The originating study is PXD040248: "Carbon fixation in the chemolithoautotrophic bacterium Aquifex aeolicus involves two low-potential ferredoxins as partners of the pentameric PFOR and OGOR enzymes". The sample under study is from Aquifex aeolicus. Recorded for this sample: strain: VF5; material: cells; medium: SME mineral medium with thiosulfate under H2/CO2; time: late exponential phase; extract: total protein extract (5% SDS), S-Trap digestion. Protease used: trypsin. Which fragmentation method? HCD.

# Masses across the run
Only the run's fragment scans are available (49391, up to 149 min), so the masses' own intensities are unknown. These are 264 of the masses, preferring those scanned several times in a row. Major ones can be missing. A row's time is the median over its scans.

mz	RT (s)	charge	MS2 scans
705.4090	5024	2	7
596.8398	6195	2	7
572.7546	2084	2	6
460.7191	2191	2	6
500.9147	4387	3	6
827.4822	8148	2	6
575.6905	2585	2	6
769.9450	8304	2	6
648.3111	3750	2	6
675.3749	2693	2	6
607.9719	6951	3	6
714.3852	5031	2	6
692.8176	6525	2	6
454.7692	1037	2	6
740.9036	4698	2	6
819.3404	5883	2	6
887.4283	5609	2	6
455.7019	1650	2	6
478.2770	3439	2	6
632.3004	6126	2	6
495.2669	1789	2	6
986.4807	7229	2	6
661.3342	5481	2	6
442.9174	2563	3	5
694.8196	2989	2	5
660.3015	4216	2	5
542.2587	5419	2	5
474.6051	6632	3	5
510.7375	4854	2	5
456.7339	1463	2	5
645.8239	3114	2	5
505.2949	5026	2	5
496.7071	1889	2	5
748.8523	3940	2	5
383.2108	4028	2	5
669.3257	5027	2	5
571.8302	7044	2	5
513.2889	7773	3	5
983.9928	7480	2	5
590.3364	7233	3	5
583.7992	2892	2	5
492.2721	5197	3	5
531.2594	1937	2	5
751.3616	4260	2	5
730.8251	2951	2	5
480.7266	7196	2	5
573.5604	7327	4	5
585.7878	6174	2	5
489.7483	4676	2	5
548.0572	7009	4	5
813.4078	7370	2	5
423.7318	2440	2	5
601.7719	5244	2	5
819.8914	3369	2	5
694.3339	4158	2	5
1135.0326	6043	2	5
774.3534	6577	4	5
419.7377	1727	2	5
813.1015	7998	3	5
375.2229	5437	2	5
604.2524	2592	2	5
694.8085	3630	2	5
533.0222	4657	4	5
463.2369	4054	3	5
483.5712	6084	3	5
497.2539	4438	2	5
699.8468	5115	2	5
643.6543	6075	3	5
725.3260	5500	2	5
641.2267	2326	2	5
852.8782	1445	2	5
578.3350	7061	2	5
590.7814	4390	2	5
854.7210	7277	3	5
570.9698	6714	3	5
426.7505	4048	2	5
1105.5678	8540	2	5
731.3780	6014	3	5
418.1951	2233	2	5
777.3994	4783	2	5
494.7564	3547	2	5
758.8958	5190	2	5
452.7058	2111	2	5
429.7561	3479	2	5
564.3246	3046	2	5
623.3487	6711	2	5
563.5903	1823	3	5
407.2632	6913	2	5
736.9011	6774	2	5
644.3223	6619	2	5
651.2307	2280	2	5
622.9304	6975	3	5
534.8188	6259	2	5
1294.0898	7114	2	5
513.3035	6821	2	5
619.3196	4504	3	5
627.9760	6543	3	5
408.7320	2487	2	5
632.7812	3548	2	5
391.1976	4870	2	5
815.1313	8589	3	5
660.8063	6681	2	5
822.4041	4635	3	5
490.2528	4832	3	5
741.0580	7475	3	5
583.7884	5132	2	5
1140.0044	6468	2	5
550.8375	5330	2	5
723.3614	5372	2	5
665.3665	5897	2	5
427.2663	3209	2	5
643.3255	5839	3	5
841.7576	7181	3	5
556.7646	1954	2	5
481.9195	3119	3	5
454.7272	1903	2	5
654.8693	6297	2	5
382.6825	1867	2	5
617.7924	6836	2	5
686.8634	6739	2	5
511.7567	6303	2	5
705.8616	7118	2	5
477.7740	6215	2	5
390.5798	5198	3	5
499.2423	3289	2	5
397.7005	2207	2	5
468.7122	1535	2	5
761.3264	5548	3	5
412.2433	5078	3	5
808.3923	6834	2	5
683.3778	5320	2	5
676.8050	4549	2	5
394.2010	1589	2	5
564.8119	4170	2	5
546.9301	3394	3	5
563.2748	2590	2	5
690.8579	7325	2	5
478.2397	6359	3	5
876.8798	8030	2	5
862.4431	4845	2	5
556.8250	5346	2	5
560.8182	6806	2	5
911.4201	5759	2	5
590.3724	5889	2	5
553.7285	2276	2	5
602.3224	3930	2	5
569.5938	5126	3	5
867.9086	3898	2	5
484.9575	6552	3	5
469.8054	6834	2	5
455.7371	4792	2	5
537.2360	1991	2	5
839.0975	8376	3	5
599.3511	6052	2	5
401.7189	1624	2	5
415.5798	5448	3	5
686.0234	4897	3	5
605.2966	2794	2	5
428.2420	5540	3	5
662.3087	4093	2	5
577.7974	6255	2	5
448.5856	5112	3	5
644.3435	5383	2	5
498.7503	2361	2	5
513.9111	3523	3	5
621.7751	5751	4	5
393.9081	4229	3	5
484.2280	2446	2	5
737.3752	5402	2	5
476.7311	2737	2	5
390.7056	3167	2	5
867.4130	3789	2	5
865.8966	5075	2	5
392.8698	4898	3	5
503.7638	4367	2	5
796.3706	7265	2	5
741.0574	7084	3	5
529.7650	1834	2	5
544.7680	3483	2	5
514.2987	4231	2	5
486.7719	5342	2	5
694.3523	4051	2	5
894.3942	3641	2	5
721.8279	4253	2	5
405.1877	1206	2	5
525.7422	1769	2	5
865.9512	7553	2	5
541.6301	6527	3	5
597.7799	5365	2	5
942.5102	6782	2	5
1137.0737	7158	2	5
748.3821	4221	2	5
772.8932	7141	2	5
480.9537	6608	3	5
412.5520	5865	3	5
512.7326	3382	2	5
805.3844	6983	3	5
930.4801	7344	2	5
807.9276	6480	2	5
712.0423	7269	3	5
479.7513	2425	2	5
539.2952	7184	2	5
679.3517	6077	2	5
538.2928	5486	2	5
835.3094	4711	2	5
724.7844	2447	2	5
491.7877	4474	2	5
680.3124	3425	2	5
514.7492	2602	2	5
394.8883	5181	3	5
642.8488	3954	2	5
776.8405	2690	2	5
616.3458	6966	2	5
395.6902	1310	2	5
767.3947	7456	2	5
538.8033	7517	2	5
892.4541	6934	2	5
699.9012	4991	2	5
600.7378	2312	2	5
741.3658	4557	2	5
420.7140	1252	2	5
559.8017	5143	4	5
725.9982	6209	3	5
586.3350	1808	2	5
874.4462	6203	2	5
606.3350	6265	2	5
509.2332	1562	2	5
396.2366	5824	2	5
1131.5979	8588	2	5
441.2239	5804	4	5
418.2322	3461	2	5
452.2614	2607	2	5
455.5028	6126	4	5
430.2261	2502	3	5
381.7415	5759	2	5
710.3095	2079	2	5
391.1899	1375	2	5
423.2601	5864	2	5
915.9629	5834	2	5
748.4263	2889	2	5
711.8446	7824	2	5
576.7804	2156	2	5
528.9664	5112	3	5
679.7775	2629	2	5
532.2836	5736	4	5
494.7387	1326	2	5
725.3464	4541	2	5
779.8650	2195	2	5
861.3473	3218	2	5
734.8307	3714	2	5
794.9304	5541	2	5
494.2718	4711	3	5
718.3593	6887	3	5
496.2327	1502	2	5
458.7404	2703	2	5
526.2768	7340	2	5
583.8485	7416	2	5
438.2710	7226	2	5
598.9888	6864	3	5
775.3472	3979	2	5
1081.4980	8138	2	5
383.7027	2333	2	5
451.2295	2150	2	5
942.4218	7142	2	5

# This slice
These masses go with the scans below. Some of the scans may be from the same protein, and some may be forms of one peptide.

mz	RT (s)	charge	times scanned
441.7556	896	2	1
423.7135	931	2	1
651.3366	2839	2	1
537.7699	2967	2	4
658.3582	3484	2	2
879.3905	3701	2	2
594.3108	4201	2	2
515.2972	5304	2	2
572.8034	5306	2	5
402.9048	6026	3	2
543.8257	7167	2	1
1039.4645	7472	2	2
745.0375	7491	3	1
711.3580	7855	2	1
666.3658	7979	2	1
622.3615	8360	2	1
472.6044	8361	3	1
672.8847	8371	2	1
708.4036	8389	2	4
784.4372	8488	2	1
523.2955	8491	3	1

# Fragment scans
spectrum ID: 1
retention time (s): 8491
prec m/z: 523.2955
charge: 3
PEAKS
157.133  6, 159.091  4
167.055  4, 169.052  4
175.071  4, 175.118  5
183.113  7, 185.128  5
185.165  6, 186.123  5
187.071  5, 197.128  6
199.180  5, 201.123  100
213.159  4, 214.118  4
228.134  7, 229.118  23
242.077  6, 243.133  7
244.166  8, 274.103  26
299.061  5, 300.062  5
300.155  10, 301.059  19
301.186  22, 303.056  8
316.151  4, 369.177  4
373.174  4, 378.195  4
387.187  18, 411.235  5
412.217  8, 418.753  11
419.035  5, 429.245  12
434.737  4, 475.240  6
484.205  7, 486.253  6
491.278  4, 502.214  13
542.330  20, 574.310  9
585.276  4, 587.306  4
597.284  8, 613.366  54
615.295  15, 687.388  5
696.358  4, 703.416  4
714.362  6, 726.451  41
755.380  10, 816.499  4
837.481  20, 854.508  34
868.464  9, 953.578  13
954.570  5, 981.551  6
Interpretation: DLSGELVQIALQGPK - very strong
Assignments: 244.166 y2, 301.186 y3, 429.245 y4, 542.330 y5, 613.366 y6, 726.451 y7, 854.508 y8, 953.578 y9, 229.118 b2, 316.151 b3, 373.174 b4, 502.214 b5, 615.295 b6, 714.362 b7, 411.235 y4-H2O, 412.217 y4-NH3, 837.481 y8-NH3, 484.205 b5-H2O, 597.284 b6-H2O, 696.358 b7-H2O, 201.123 a2, 587.306 a6, 157.133 internal IA-CO, 185.128 internal IA, 185.165 internal LV-CO, 187.071 internal GE, 213.159 internal LV, 228.134 internal VQ, 243.133 internal EL, 274.103 internal SGE, 300.155 internal GEL, 387.187 internal LSGE

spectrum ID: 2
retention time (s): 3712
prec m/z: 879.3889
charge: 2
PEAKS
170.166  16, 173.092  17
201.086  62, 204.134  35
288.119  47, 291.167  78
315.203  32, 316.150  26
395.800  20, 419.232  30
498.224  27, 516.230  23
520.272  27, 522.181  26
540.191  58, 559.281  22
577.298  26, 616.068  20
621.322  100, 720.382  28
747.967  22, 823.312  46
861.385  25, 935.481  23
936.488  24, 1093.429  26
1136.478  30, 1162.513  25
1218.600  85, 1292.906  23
Interpretation: unknown

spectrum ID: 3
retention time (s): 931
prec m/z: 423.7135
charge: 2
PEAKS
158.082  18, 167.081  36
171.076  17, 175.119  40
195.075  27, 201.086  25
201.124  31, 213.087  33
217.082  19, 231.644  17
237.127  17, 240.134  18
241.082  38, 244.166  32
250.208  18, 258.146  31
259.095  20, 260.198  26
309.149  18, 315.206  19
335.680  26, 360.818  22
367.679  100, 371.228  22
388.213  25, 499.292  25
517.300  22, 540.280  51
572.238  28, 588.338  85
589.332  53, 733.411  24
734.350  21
Interpretation: EEAEQIK - weak
Assignments: 260.198 y2, 517.300 y4, 588.338 y5, 259.095 b2, 371.228 y3-NH3, 499.292 y4-H2O, 241.082 b2-H2O

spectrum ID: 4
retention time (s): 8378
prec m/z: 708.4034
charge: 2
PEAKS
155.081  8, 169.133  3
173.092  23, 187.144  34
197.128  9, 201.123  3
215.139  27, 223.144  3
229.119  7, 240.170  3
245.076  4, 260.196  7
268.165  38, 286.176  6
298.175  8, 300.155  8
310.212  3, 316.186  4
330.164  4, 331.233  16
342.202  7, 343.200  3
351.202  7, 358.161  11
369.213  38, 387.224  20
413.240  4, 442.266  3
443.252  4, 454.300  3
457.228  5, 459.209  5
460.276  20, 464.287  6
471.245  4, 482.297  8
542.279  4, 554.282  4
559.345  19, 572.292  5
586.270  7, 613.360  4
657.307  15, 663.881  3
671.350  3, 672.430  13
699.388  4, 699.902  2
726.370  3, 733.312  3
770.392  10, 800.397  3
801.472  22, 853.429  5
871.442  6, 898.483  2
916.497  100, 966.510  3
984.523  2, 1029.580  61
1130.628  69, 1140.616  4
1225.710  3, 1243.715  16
Interpretation: ATLTIDEIVEAIK - very strong
Assignments: 260.196 y2, 331.233 y3, 460.276 y4, 559.345 y5, 672.430 y6, 801.472 y7, 916.497 y8, 1029.580 y9, 1130.628 y10, 1243.715 y11, 173.092 b2, 286.176 b3, 387.224 b4, 442.266 y4-H2O, 443.252 y4-NH3, 898.483 y8-H2O, 1225.710 y11-H2O, 613.360 y11-H2O^2, 663.881 y12-H2O^2, 155.081 b2-H2O, 268.165 b3-H2O, 369.213 b4-H2O, 482.297 b5-H2O, 726.370 b7-H2O, 187.144 internal TL-CO, 197.128 internal TL-H2O, 201.123 internal ID-CO, 215.139 internal TL, 229.119 internal ID, 245.076 internal DE, 298.175 internal TLT-H2O, 300.155 internal VEA, 316.186 internal TLT, 330.164 internal TID, 342.202 internal EIV, 358.161 internal IDE, 413.240 internal IVEA, 457.228 internal DEIV, 459.209 internal TIDE, 471.245 internal IDEI

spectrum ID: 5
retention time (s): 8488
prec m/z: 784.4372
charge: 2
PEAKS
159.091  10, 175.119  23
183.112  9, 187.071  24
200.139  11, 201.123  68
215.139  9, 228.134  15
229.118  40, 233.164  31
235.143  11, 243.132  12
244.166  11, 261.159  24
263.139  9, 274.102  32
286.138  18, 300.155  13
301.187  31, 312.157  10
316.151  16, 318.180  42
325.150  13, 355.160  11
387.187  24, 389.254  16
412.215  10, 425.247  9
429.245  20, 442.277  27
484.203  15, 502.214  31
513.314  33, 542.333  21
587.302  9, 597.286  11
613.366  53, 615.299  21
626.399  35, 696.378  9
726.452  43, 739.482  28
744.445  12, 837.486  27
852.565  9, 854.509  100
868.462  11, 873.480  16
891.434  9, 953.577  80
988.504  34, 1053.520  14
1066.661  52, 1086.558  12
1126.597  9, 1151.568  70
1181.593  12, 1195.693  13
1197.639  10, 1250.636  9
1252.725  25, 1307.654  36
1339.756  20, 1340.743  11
The same neutral mass as scan 1, in a different charge state and at about the same time. Recurring here: scan 1's y2, y3, y4, y5, y6, y7, y8 and y9.
Interpretation: DLSGELVQIALQGPK - very strong
Assignments: 244.166 y2, 301.187 y3, 429.245 y4, 542.333 y5, 613.366 y6, 726.452 y7, 854.509 y8, 953.577 y9, 1066.661 y10, 1195.693 y11, 1252.725 y12, 1339.756 y13, 229.118 b2, 316.151 b3, 502.214 b5, 615.299 b6, 412.215 y4-NH3, 837.486 y8-NH3, 355.160 b4-H2O, 484.203 b5-H2O, 597.286 b6-H2O, 201.123 a2, 587.302 a6, 187.071 internal GE, 200.139 internal VQ-CO, 215.139 internal EL-CO, 228.134 internal VQ, 243.132 internal EL, 274.102 internal SGE, 300.155 internal GEL, 387.187 internal LSGE

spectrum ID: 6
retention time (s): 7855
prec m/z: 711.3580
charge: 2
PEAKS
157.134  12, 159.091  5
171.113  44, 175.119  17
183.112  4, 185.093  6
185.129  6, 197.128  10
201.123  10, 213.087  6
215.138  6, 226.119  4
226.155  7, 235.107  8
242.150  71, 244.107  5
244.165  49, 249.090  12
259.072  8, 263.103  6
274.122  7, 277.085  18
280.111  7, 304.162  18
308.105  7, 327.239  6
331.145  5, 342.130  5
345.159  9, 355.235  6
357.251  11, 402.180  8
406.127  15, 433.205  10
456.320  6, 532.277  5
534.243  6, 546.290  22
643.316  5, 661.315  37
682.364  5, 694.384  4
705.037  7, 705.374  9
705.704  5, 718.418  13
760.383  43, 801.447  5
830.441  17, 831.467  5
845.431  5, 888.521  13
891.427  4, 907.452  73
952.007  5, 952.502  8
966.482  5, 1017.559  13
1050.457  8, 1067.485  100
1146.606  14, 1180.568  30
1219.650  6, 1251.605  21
Interpretation: GIALC[Carbamidomethyl]FVDIEER - very strong
Assignments: 175.119 y1, 304.162 y2, 433.205 y3, 546.290 y4, 661.315 y5, 760.383 y6, 907.452 y7, 1067.485 y8, 534.243 y8^2, 1180.568 y9, 1251.605 y10, 171.113 b2, 242.150 b3, 355.235 b4, 1050.457 y8-NH3, 327.239 a4, 157.134 internal IA-CO, 185.129 internal IA, 274.122 internal LC[Carbamidomethyl], 280.111 internal C[Carbamidomethyl]F-CO, 308.105 internal C[Carbamidomethyl]F, 345.159 internal ALC[Carbamidomethyl]

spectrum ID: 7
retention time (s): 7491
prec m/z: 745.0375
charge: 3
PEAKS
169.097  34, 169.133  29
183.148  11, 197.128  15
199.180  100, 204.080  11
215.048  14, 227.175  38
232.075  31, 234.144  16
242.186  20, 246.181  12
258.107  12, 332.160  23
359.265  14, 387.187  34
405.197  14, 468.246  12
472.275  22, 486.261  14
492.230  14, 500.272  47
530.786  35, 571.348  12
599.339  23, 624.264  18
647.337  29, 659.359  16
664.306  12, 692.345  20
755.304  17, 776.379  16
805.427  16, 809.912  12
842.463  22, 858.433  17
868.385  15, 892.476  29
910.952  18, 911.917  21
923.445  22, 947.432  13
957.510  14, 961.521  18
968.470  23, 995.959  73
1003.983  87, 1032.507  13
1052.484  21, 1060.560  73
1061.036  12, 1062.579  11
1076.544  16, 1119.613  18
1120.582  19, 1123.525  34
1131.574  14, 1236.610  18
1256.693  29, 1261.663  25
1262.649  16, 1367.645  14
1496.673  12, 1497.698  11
Interpretation: unidentified

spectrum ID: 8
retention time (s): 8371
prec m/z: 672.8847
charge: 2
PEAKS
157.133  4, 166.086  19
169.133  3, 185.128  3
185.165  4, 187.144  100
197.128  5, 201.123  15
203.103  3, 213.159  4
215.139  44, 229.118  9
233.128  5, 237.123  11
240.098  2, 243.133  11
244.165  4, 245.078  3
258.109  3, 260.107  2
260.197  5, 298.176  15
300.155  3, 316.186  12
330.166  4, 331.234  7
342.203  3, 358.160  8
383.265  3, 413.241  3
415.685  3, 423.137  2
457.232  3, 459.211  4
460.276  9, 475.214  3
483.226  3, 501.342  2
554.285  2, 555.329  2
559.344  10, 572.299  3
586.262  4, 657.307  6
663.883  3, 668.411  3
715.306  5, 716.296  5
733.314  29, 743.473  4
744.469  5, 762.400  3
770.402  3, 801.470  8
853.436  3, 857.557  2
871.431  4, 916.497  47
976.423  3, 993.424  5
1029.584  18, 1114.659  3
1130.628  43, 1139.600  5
Against scan 4, this peptide measures about 71.04 Da lighter. The peaks in common include scan 4's y2, y3, y4, y5, y7, y8, y9 and y10. Shifted by that mass: scan 4's b3 to 215.139 (b2 here), b4 to 316.186 (b3 here).
Interpretation: TLTIDEIVEAIK - very strong
Assignments: 260.197 y2, 331.234 y3, 460.276 y4, 559.344 y5, 801.470 y7, 916.497 y8, 1029.584 y9, 1130.628 y10, 215.139 b2, 316.186 b3, 197.128 b2-H2O, 298.176 b3-H2O, 187.144 a2, 663.883 precursor-H2O^2, 157.133 internal AI-CO, 185.128 internal AI, 185.165 internal IV-CO, 201.123 internal ID-CO, 213.159 internal IV, 229.118 internal ID, 243.133 internal EI, 245.078 internal DE, 300.155 internal VEA, 330.166 internal TID, 342.203 internal EIV, 358.160 internal IDE, 413.241 internal IVEA, 457.232 internal DEIV, 459.211 internal TIDE

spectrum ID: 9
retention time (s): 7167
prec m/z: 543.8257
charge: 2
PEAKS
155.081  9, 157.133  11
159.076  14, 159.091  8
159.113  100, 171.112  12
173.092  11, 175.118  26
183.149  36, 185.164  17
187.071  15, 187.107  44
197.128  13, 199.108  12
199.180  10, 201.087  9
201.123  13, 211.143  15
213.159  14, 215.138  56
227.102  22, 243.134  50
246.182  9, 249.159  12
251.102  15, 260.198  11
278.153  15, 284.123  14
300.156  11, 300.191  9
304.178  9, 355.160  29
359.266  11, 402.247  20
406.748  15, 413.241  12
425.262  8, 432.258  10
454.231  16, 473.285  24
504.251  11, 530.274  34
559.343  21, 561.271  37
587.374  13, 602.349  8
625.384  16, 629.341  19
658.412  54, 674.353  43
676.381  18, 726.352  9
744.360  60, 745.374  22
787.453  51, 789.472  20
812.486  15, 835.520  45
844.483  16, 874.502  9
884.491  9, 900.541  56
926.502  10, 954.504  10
Interpretation: SVLEVAELVK - very strong
Assignments: 246.182 y2, 359.266 y3, 559.343 y5, 658.412 y6, 787.453 y7, 900.541 y8, 187.107 b2, 300.191 b3, 159.113 a2, 300.156 internal EVA, 413.241 internal LEVA

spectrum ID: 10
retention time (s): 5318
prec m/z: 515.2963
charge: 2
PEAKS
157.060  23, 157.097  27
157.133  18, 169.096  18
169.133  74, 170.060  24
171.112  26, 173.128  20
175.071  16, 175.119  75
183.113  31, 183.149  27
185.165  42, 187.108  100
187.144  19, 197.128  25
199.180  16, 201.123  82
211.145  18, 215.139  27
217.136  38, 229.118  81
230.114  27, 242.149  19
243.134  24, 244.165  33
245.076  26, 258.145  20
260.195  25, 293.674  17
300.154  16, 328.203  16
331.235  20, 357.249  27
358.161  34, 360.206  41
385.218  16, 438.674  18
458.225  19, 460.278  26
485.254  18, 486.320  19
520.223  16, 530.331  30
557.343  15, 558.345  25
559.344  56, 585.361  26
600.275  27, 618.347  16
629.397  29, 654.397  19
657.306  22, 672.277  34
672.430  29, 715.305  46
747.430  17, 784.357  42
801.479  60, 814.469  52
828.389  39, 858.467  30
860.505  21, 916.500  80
Relative to scan 8, the neutral mass is about 315.18 Da lighter. Recurring here: scan 8's y2, y3, y4, y5, y7 and y8.
Interpretation: IDEIVEAIK - very strong
Assignments: 260.195 y2, 331.235 y3, 460.278 y4, 559.344 y5, 672.430 y6, 801.479 y7, 916.500 y8, 229.118 b2, 358.161 b3, 328.203 y6-NH3^2, 201.123 a2, 300.154 internal VEA

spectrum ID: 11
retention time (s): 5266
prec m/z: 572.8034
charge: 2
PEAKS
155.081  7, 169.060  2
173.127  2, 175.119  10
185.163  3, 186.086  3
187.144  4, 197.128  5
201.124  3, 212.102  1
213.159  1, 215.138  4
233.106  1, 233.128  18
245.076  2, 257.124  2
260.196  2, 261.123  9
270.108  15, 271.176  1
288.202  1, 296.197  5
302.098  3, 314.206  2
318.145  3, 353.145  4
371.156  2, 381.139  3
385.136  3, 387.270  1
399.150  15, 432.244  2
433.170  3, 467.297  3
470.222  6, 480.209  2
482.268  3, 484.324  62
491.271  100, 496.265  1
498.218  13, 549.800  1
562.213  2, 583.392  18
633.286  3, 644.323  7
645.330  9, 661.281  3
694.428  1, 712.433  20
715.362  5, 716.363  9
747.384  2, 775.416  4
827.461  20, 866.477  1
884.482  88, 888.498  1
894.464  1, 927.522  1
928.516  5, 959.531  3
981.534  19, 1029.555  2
Interpretation: not identified

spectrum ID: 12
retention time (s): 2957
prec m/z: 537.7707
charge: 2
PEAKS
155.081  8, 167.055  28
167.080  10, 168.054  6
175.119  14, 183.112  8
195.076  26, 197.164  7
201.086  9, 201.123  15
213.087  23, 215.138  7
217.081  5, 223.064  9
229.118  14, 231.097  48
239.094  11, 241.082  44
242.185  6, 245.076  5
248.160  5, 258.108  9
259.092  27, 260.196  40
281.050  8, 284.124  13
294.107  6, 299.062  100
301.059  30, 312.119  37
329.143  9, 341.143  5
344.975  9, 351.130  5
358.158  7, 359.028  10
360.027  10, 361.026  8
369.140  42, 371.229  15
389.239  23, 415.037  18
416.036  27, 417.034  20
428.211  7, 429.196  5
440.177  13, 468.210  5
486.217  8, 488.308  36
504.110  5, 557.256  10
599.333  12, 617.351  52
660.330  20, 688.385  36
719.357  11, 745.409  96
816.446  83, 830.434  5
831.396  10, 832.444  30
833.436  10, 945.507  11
Interpretation: EEAGAEVELK - very strong
Assignments: 260.196 y2, 389.239 y3, 488.308 y4, 617.351 y5, 688.385 y6, 745.409 y7, 816.446 y8, 259.092 b2, 242.185 y2-H2O, 371.229 y3-H2O, 599.333 y5-H2O, 241.082 b2-H2O, 312.119 b3-H2O, 369.140 b4-H2O, 440.177 b5-H2O, 231.097 a2, 201.086 internal EA, 201.123 internal EV-CO, 229.118 internal EV, 258.108 internal EAG, 329.143 internal EAGA, 358.158 internal EVE, 429.196 internal AEVE

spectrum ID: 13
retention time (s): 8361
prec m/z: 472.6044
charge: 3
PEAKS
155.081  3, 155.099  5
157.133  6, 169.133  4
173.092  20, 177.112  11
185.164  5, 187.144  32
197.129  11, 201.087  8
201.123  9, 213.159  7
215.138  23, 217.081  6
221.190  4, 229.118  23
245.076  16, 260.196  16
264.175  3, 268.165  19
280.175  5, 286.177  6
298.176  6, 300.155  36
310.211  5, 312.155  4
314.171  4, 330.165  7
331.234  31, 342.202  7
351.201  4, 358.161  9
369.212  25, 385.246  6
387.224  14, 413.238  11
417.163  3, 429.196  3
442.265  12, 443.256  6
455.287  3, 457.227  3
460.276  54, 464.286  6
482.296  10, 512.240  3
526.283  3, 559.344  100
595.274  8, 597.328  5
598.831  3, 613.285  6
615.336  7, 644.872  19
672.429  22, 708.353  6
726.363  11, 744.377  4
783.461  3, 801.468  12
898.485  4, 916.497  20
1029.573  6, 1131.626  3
Same neutral mass as scan 4, in a different charge state and at about the same time. Shared peaks include that scan's y2, y3, y4, y5, y6, y7, y8 and y9.
Interpretation: ATLTIDEIVEAIK - very strong
Assignments: 260.196 y2, 331.234 y3, 460.276 y4, 559.344 y5, 280.175 y5^2, 672.429 y6, 801.468 y7, 916.497 y8, 1029.573 y9, 173.092 b2, 286.177 b3, 387.224 b4, 615.336 b6, 744.377 b7, 442.265 y4-H2O, 783.461 y7-H2O, 898.485 y8-H2O, 155.081 b2-H2O, 268.165 b3-H2O, 369.212 b4-H2O, 482.296 b5-H2O, 597.328 b6-H2O, 726.363 b7-H2O, 185.164 internal IV-CO, 187.144 internal TL-CO, 197.129 internal TL-H2O, 201.087 internal EA, 201.123 internal ID-CO, 213.159 internal IV, 215.138 internal TL, 217.081 internal DE-CO, 229.118 internal ID, 245.076 internal DE, 300.155 internal VEA, 312.155 internal TID-H2O, 314.171 internal EAI, 330.165 internal TID, 342.202 internal EIV, 358.161 internal IDE, 413.238 internal IVEA, 457.227 internal DEIV

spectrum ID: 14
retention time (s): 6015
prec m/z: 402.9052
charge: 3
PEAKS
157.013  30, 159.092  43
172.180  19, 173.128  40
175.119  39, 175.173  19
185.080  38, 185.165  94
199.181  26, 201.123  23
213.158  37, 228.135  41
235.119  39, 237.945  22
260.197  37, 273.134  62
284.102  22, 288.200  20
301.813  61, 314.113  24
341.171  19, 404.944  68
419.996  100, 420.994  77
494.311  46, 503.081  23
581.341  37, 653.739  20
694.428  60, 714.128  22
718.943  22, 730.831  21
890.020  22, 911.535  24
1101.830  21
Interpretation: VINWLSPHLK - very strong
Assignments: 260.197 y2, 494.311 y4, 581.341 y5, 694.428 y6, 213.158 b2, 185.165 a2, 159.092 imm W

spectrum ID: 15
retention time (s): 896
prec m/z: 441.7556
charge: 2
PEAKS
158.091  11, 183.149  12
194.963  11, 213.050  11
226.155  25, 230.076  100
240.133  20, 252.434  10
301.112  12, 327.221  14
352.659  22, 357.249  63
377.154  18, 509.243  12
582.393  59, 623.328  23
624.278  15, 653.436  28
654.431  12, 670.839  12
Interpretation: DNAPKPIK - weak
Assignments: 357.249 y3, 582.393 y5, 653.436 y6, 327.221 y6^2, 230.076 b2, 301.112 b3, 213.050 b2-NH3, 509.243 b5-NH3, 226.155 internal PK

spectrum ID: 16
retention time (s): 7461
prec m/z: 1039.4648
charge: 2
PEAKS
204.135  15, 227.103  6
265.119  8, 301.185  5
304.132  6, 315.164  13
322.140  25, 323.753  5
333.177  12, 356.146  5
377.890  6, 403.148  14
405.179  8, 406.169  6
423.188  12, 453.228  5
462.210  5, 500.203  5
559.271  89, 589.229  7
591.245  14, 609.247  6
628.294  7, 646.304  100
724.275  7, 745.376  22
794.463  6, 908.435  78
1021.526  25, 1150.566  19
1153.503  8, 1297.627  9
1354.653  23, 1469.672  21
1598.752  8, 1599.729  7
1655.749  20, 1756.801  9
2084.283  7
Interpretation: TGYTGEDGFEIYVSPEEGK - very strong
Assignments: 204.135 y2, 333.177 y3, 559.271 y5, 646.304 y6, 745.376 y7, 908.435 y8, 1021.526 y9, 1150.566 y10, 1297.627 y11, 1354.653 y12, 1469.672 y13, 1655.749 y15, 1756.801 y16, 322.140 b3, 423.188 b4, 609.247 b6, 724.275 b7, 315.164 y3-H2O, 628.294 y6-H2O, 304.132 b3-H2O, 405.179 b4-H2O, 591.245 b6-H2O, 227.103 internal PE, 265.119 internal YT, 356.146 internal PEE, 403.148 internal TGED

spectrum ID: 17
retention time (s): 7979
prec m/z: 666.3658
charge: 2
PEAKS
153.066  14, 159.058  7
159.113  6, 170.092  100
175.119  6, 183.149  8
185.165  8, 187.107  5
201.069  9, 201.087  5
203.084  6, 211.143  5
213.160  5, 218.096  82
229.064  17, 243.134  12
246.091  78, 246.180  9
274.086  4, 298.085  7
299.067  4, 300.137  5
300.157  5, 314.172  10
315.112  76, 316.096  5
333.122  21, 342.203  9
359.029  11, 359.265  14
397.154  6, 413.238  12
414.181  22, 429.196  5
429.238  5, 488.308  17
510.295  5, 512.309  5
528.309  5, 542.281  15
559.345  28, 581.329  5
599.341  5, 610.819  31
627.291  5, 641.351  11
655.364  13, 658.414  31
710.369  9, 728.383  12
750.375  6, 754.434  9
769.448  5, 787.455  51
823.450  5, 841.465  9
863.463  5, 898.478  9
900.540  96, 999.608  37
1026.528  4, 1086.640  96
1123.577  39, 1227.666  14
Against scan 9, the neutral mass is about 245.08 Da heavier. Shared peaks include that scan's y2, y3, y5, y6, y7 and y8.
Interpretation: NMSVLEVAELVK - very strong
Assignments: 246.180 y2, 359.265 y3, 488.308 y4, 559.345 y5, 658.414 y6, 787.455 y7, 900.540 y8, 999.608 y9, 1086.640 y10, 246.091 b2, 333.122 b3, 769.448 y7-H2O, 229.064 b2-NH3, 315.112 b3-H2O, 316.096 b3-NH3, 414.181 b4-H2O, 218.096 a2, 159.113 internal SV-CO, 185.165 internal VL-CO, 187.107 internal SV, 201.087 internal AE, 213.160 internal VL, 243.134 internal LE, 300.157 internal EVA, 314.172 internal AEL, 342.203 internal VLE, 413.238 internal LEVA, 429.196 internal EVAE

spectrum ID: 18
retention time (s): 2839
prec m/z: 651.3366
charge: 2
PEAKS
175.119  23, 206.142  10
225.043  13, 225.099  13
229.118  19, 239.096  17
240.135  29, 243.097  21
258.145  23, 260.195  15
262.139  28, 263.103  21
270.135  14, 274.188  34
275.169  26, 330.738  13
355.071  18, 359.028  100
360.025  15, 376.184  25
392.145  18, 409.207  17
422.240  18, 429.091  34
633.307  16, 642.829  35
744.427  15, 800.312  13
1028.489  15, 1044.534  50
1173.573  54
Interpretation: KEGNEVEIEVR - very strong
Assignments: 175.119 y1, 274.188 y2, 744.427 y6, 1044.534 y9, 1173.573 y10, 258.145 b2, 1028.489 b9, 240.135 b2-H2O, 642.829 precursor-NH3^2

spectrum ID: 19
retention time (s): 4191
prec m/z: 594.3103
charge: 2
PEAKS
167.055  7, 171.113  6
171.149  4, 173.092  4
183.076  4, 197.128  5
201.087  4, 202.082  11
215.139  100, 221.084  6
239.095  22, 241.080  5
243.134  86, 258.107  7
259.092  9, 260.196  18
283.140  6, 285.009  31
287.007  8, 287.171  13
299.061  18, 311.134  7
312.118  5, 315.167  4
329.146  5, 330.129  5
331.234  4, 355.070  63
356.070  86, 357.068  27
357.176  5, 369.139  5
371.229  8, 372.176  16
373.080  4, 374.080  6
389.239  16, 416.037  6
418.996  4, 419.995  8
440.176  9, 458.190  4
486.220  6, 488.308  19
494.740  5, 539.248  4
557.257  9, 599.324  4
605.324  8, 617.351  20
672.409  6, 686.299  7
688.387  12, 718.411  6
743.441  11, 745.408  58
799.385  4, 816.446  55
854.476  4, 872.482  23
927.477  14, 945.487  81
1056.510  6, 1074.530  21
Compared with scan 12, this peptide measures about 113.08 Da heavier. Recurring here: that scan's y2, y3, y4, y5, y6, y7 and y8. Shifted by that mass: that scan's b2 to 372.176 (b3 here).
Interpretation: LEEAGAEVELK - very strong
Assignments: 260.196 y2, 389.239 y3, 488.308 y4, 617.351 y5, 688.387 y6, 745.408 y7, 816.446 y8, 945.487 y9, 1074.530 y10, 243.134 b2, 372.176 b3, 799.385 b8, 371.229 y3-H2O, 927.477 y9-H2O, 215.139 a2, 173.092 internal EA-CO, 183.076 internal EA-H2O, 201.087 internal EA, 241.080 internal EE-H2O, 258.107 internal EAG, 259.092 internal EE, 312.118 internal EEA-H2O, 329.146 internal EAGA, 330.129 internal EEA, 357.176 internal GAEV

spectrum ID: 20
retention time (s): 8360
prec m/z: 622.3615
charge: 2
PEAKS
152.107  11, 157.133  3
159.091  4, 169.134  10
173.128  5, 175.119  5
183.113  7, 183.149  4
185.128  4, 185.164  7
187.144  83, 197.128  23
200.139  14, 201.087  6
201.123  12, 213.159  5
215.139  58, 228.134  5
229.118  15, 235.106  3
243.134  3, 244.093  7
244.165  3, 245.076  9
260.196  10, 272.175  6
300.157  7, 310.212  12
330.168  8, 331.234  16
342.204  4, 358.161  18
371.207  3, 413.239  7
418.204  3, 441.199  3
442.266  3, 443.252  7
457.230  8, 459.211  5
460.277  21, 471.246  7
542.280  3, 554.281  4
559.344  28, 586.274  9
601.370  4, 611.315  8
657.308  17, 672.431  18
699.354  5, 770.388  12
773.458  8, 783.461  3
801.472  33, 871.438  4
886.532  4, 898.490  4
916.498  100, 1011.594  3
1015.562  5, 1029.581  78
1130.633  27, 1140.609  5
Compared with scan 8, the neutral mass is about 101.05 Da lighter. Shared peaks include scan 8's y2, y3, y4, y5, y7, y8, y9 and y10. Shifted by that mass: that scan's b3 to 215.139 (b2 here).
Interpretation: LTIDEIVEAIK - very strong
Assignments: 260.196 y2, 331.234 y3, 460.277 y4, 559.344 y5, 672.431 y6, 801.472 y7, 916.498 y8, 1029.581 y9, 1130.633 y10, 215.139 b2, 443.252 b4, 442.266 y4-H2O, 783.461 y7-H2O, 898.490 y8-H2O, 197.128 b2-H2O, 310.212 b3-H2O, 554.281 b5-H2O, 187.144 a2, 157.133 internal AI-CO, 185.128 internal AI, 185.164 internal IV-CO, 201.087 internal EA, 201.123 internal ID-CO, 213.159 internal IV, 229.118 internal ID, 243.134 internal EI, 245.076 internal DE, 300.157 internal VEA, 330.168 internal TID, 342.204 internal EIV, 358.161 internal IDE, 413.239 internal IVEA, 457.230 internal DEIV, 459.211 internal TIDE, 471.246 internal IDEI

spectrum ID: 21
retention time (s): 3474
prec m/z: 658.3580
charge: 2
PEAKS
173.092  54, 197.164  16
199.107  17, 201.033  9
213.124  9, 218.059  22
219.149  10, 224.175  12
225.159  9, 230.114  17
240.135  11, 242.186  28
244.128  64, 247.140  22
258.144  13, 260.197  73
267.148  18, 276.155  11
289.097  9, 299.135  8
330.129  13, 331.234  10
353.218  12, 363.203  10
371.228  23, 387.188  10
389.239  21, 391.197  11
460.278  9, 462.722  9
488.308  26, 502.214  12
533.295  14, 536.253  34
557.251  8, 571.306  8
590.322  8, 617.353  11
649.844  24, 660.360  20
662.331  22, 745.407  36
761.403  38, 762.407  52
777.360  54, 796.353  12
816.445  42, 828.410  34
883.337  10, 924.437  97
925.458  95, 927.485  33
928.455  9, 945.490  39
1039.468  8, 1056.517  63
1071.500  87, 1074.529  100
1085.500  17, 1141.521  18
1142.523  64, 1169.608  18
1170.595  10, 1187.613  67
Compared with scan 19, this peptide measures about 128.10 Da heavier. Recurring here: that scan's y2, y3, y4, y5, y7, y8, y9 and y10. Moved by the same mass: scan 19's b2 to 371.228 (b3 here), b8 to 927.485 (b9 here).
Interpretation: KLEEAGAEVELK - very strong
Assignments: 260.197 y2, 389.239 y3, 488.308 y4, 617.353 y5, 745.407 y7, 816.445 y8, 945.490 y9, 1074.529 y10, 1187.613 y11, 242.186 b2, 371.228 b3, 571.306 b5, 828.410 b8, 927.485 b9, 1056.517 b10, 1169.608 b11, 928.455 y9-NH3, 1170.595 y11-NH3, 224.175 b2-H2O, 225.159 b2-NH3, 353.218 b3-H2O, 649.844 precursor-NH3^2, 330.129 internal EEA

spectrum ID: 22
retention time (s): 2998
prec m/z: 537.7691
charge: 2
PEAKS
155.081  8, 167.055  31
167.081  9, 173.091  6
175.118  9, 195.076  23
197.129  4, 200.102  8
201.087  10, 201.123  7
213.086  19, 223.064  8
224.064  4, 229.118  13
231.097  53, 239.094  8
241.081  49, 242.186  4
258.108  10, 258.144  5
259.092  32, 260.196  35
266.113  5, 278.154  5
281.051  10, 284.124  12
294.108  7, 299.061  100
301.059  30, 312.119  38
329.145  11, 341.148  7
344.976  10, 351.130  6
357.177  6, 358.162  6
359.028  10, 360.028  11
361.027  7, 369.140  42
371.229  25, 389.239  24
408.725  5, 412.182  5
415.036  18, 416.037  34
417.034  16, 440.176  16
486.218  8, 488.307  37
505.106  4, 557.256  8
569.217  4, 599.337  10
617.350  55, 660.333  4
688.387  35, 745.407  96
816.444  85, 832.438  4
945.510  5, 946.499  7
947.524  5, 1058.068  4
Same precursor as scan 12. The peaks in common include scan 12's b2, y2, y3, y4, y5, y6, y7 and y8.
Interpretation: EEAGAEVELK - very strong
Assignments: 260.196 y2, 389.239 y3, 488.307 y4, 617.350 y5, 688.387 y6, 745.407 y7, 816.444 y8, 408.725 y8^2, 259.092 b2, 242.186 y2-H2O, 371.229 y3-H2O, 599.337 y5-H2O, 241.081 b2-H2O, 312.119 b3-H2O, 369.140 b4-H2O, 440.176 b5-H2O, 569.217 b6-H2O, 231.097 a2, 173.091 internal EA-CO, 200.102 internal AGA, 201.087 internal EA, 201.123 internal EV-CO, 229.118 internal EV, 258.108 internal EAG, 329.145 internal EAGA, 357.177 internal GAEV, 358.162 internal EVE

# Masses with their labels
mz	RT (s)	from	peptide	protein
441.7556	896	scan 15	DNAPKPIK (uncertain)	rplL, if the peptide is right
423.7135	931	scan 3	EEAEQIK (uncertain)	rplL, if the peptide is right
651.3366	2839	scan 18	KEGNEVEIEVR	gcvT
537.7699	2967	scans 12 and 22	EEAGAEVELK	rplL
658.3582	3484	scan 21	KLEEAGAEVELK	rplL
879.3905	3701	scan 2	unknown	-
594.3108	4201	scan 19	LEEAGAEVELK	rplL
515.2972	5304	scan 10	IDEIVEAIK	rplL
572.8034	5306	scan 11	unknown	-
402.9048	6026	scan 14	VINWLSPHLK	gcvT
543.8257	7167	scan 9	SVLEVAELVK	rplL
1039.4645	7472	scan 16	TGYTGEDGFEIYVSPEEGK	gcvT
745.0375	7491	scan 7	unknown	-
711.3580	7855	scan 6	GIALC[Carbamidomethyl]FVDIEER	gcvT
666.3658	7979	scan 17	NMSVLEVAELVK	rplL
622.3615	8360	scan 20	LTIDEIVEAIK	rplL
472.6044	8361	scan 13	ATLTIDEIVEAIK	rplL
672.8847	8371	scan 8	TLTIDEIVEAIK	rplL
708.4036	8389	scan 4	ATLTIDEIVEAIK	rplL
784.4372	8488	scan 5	DLSGELVQIALQGPK	gcvT
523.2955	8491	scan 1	DLSGELVQIALQGPK	gcvT

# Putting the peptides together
- Scans 1, 5, 6, 14, 16 and 18: 5 peptides of Aminomethyltransferase (gcvT, O67441). These scans cover residues 122-131, 134-148, 178-196 and 305-327 of its 350 residues.
- Scans 4, 8, 9, 10, 12, 13, 17, 19, 20, 21 and 22: 9 peptides of Large ribosomal subunit protein bL12 (rplL, P0A466). These scans cover residues 2-26 and 117-128 of its 128 residues. Scans 3 and 15 may belong here too.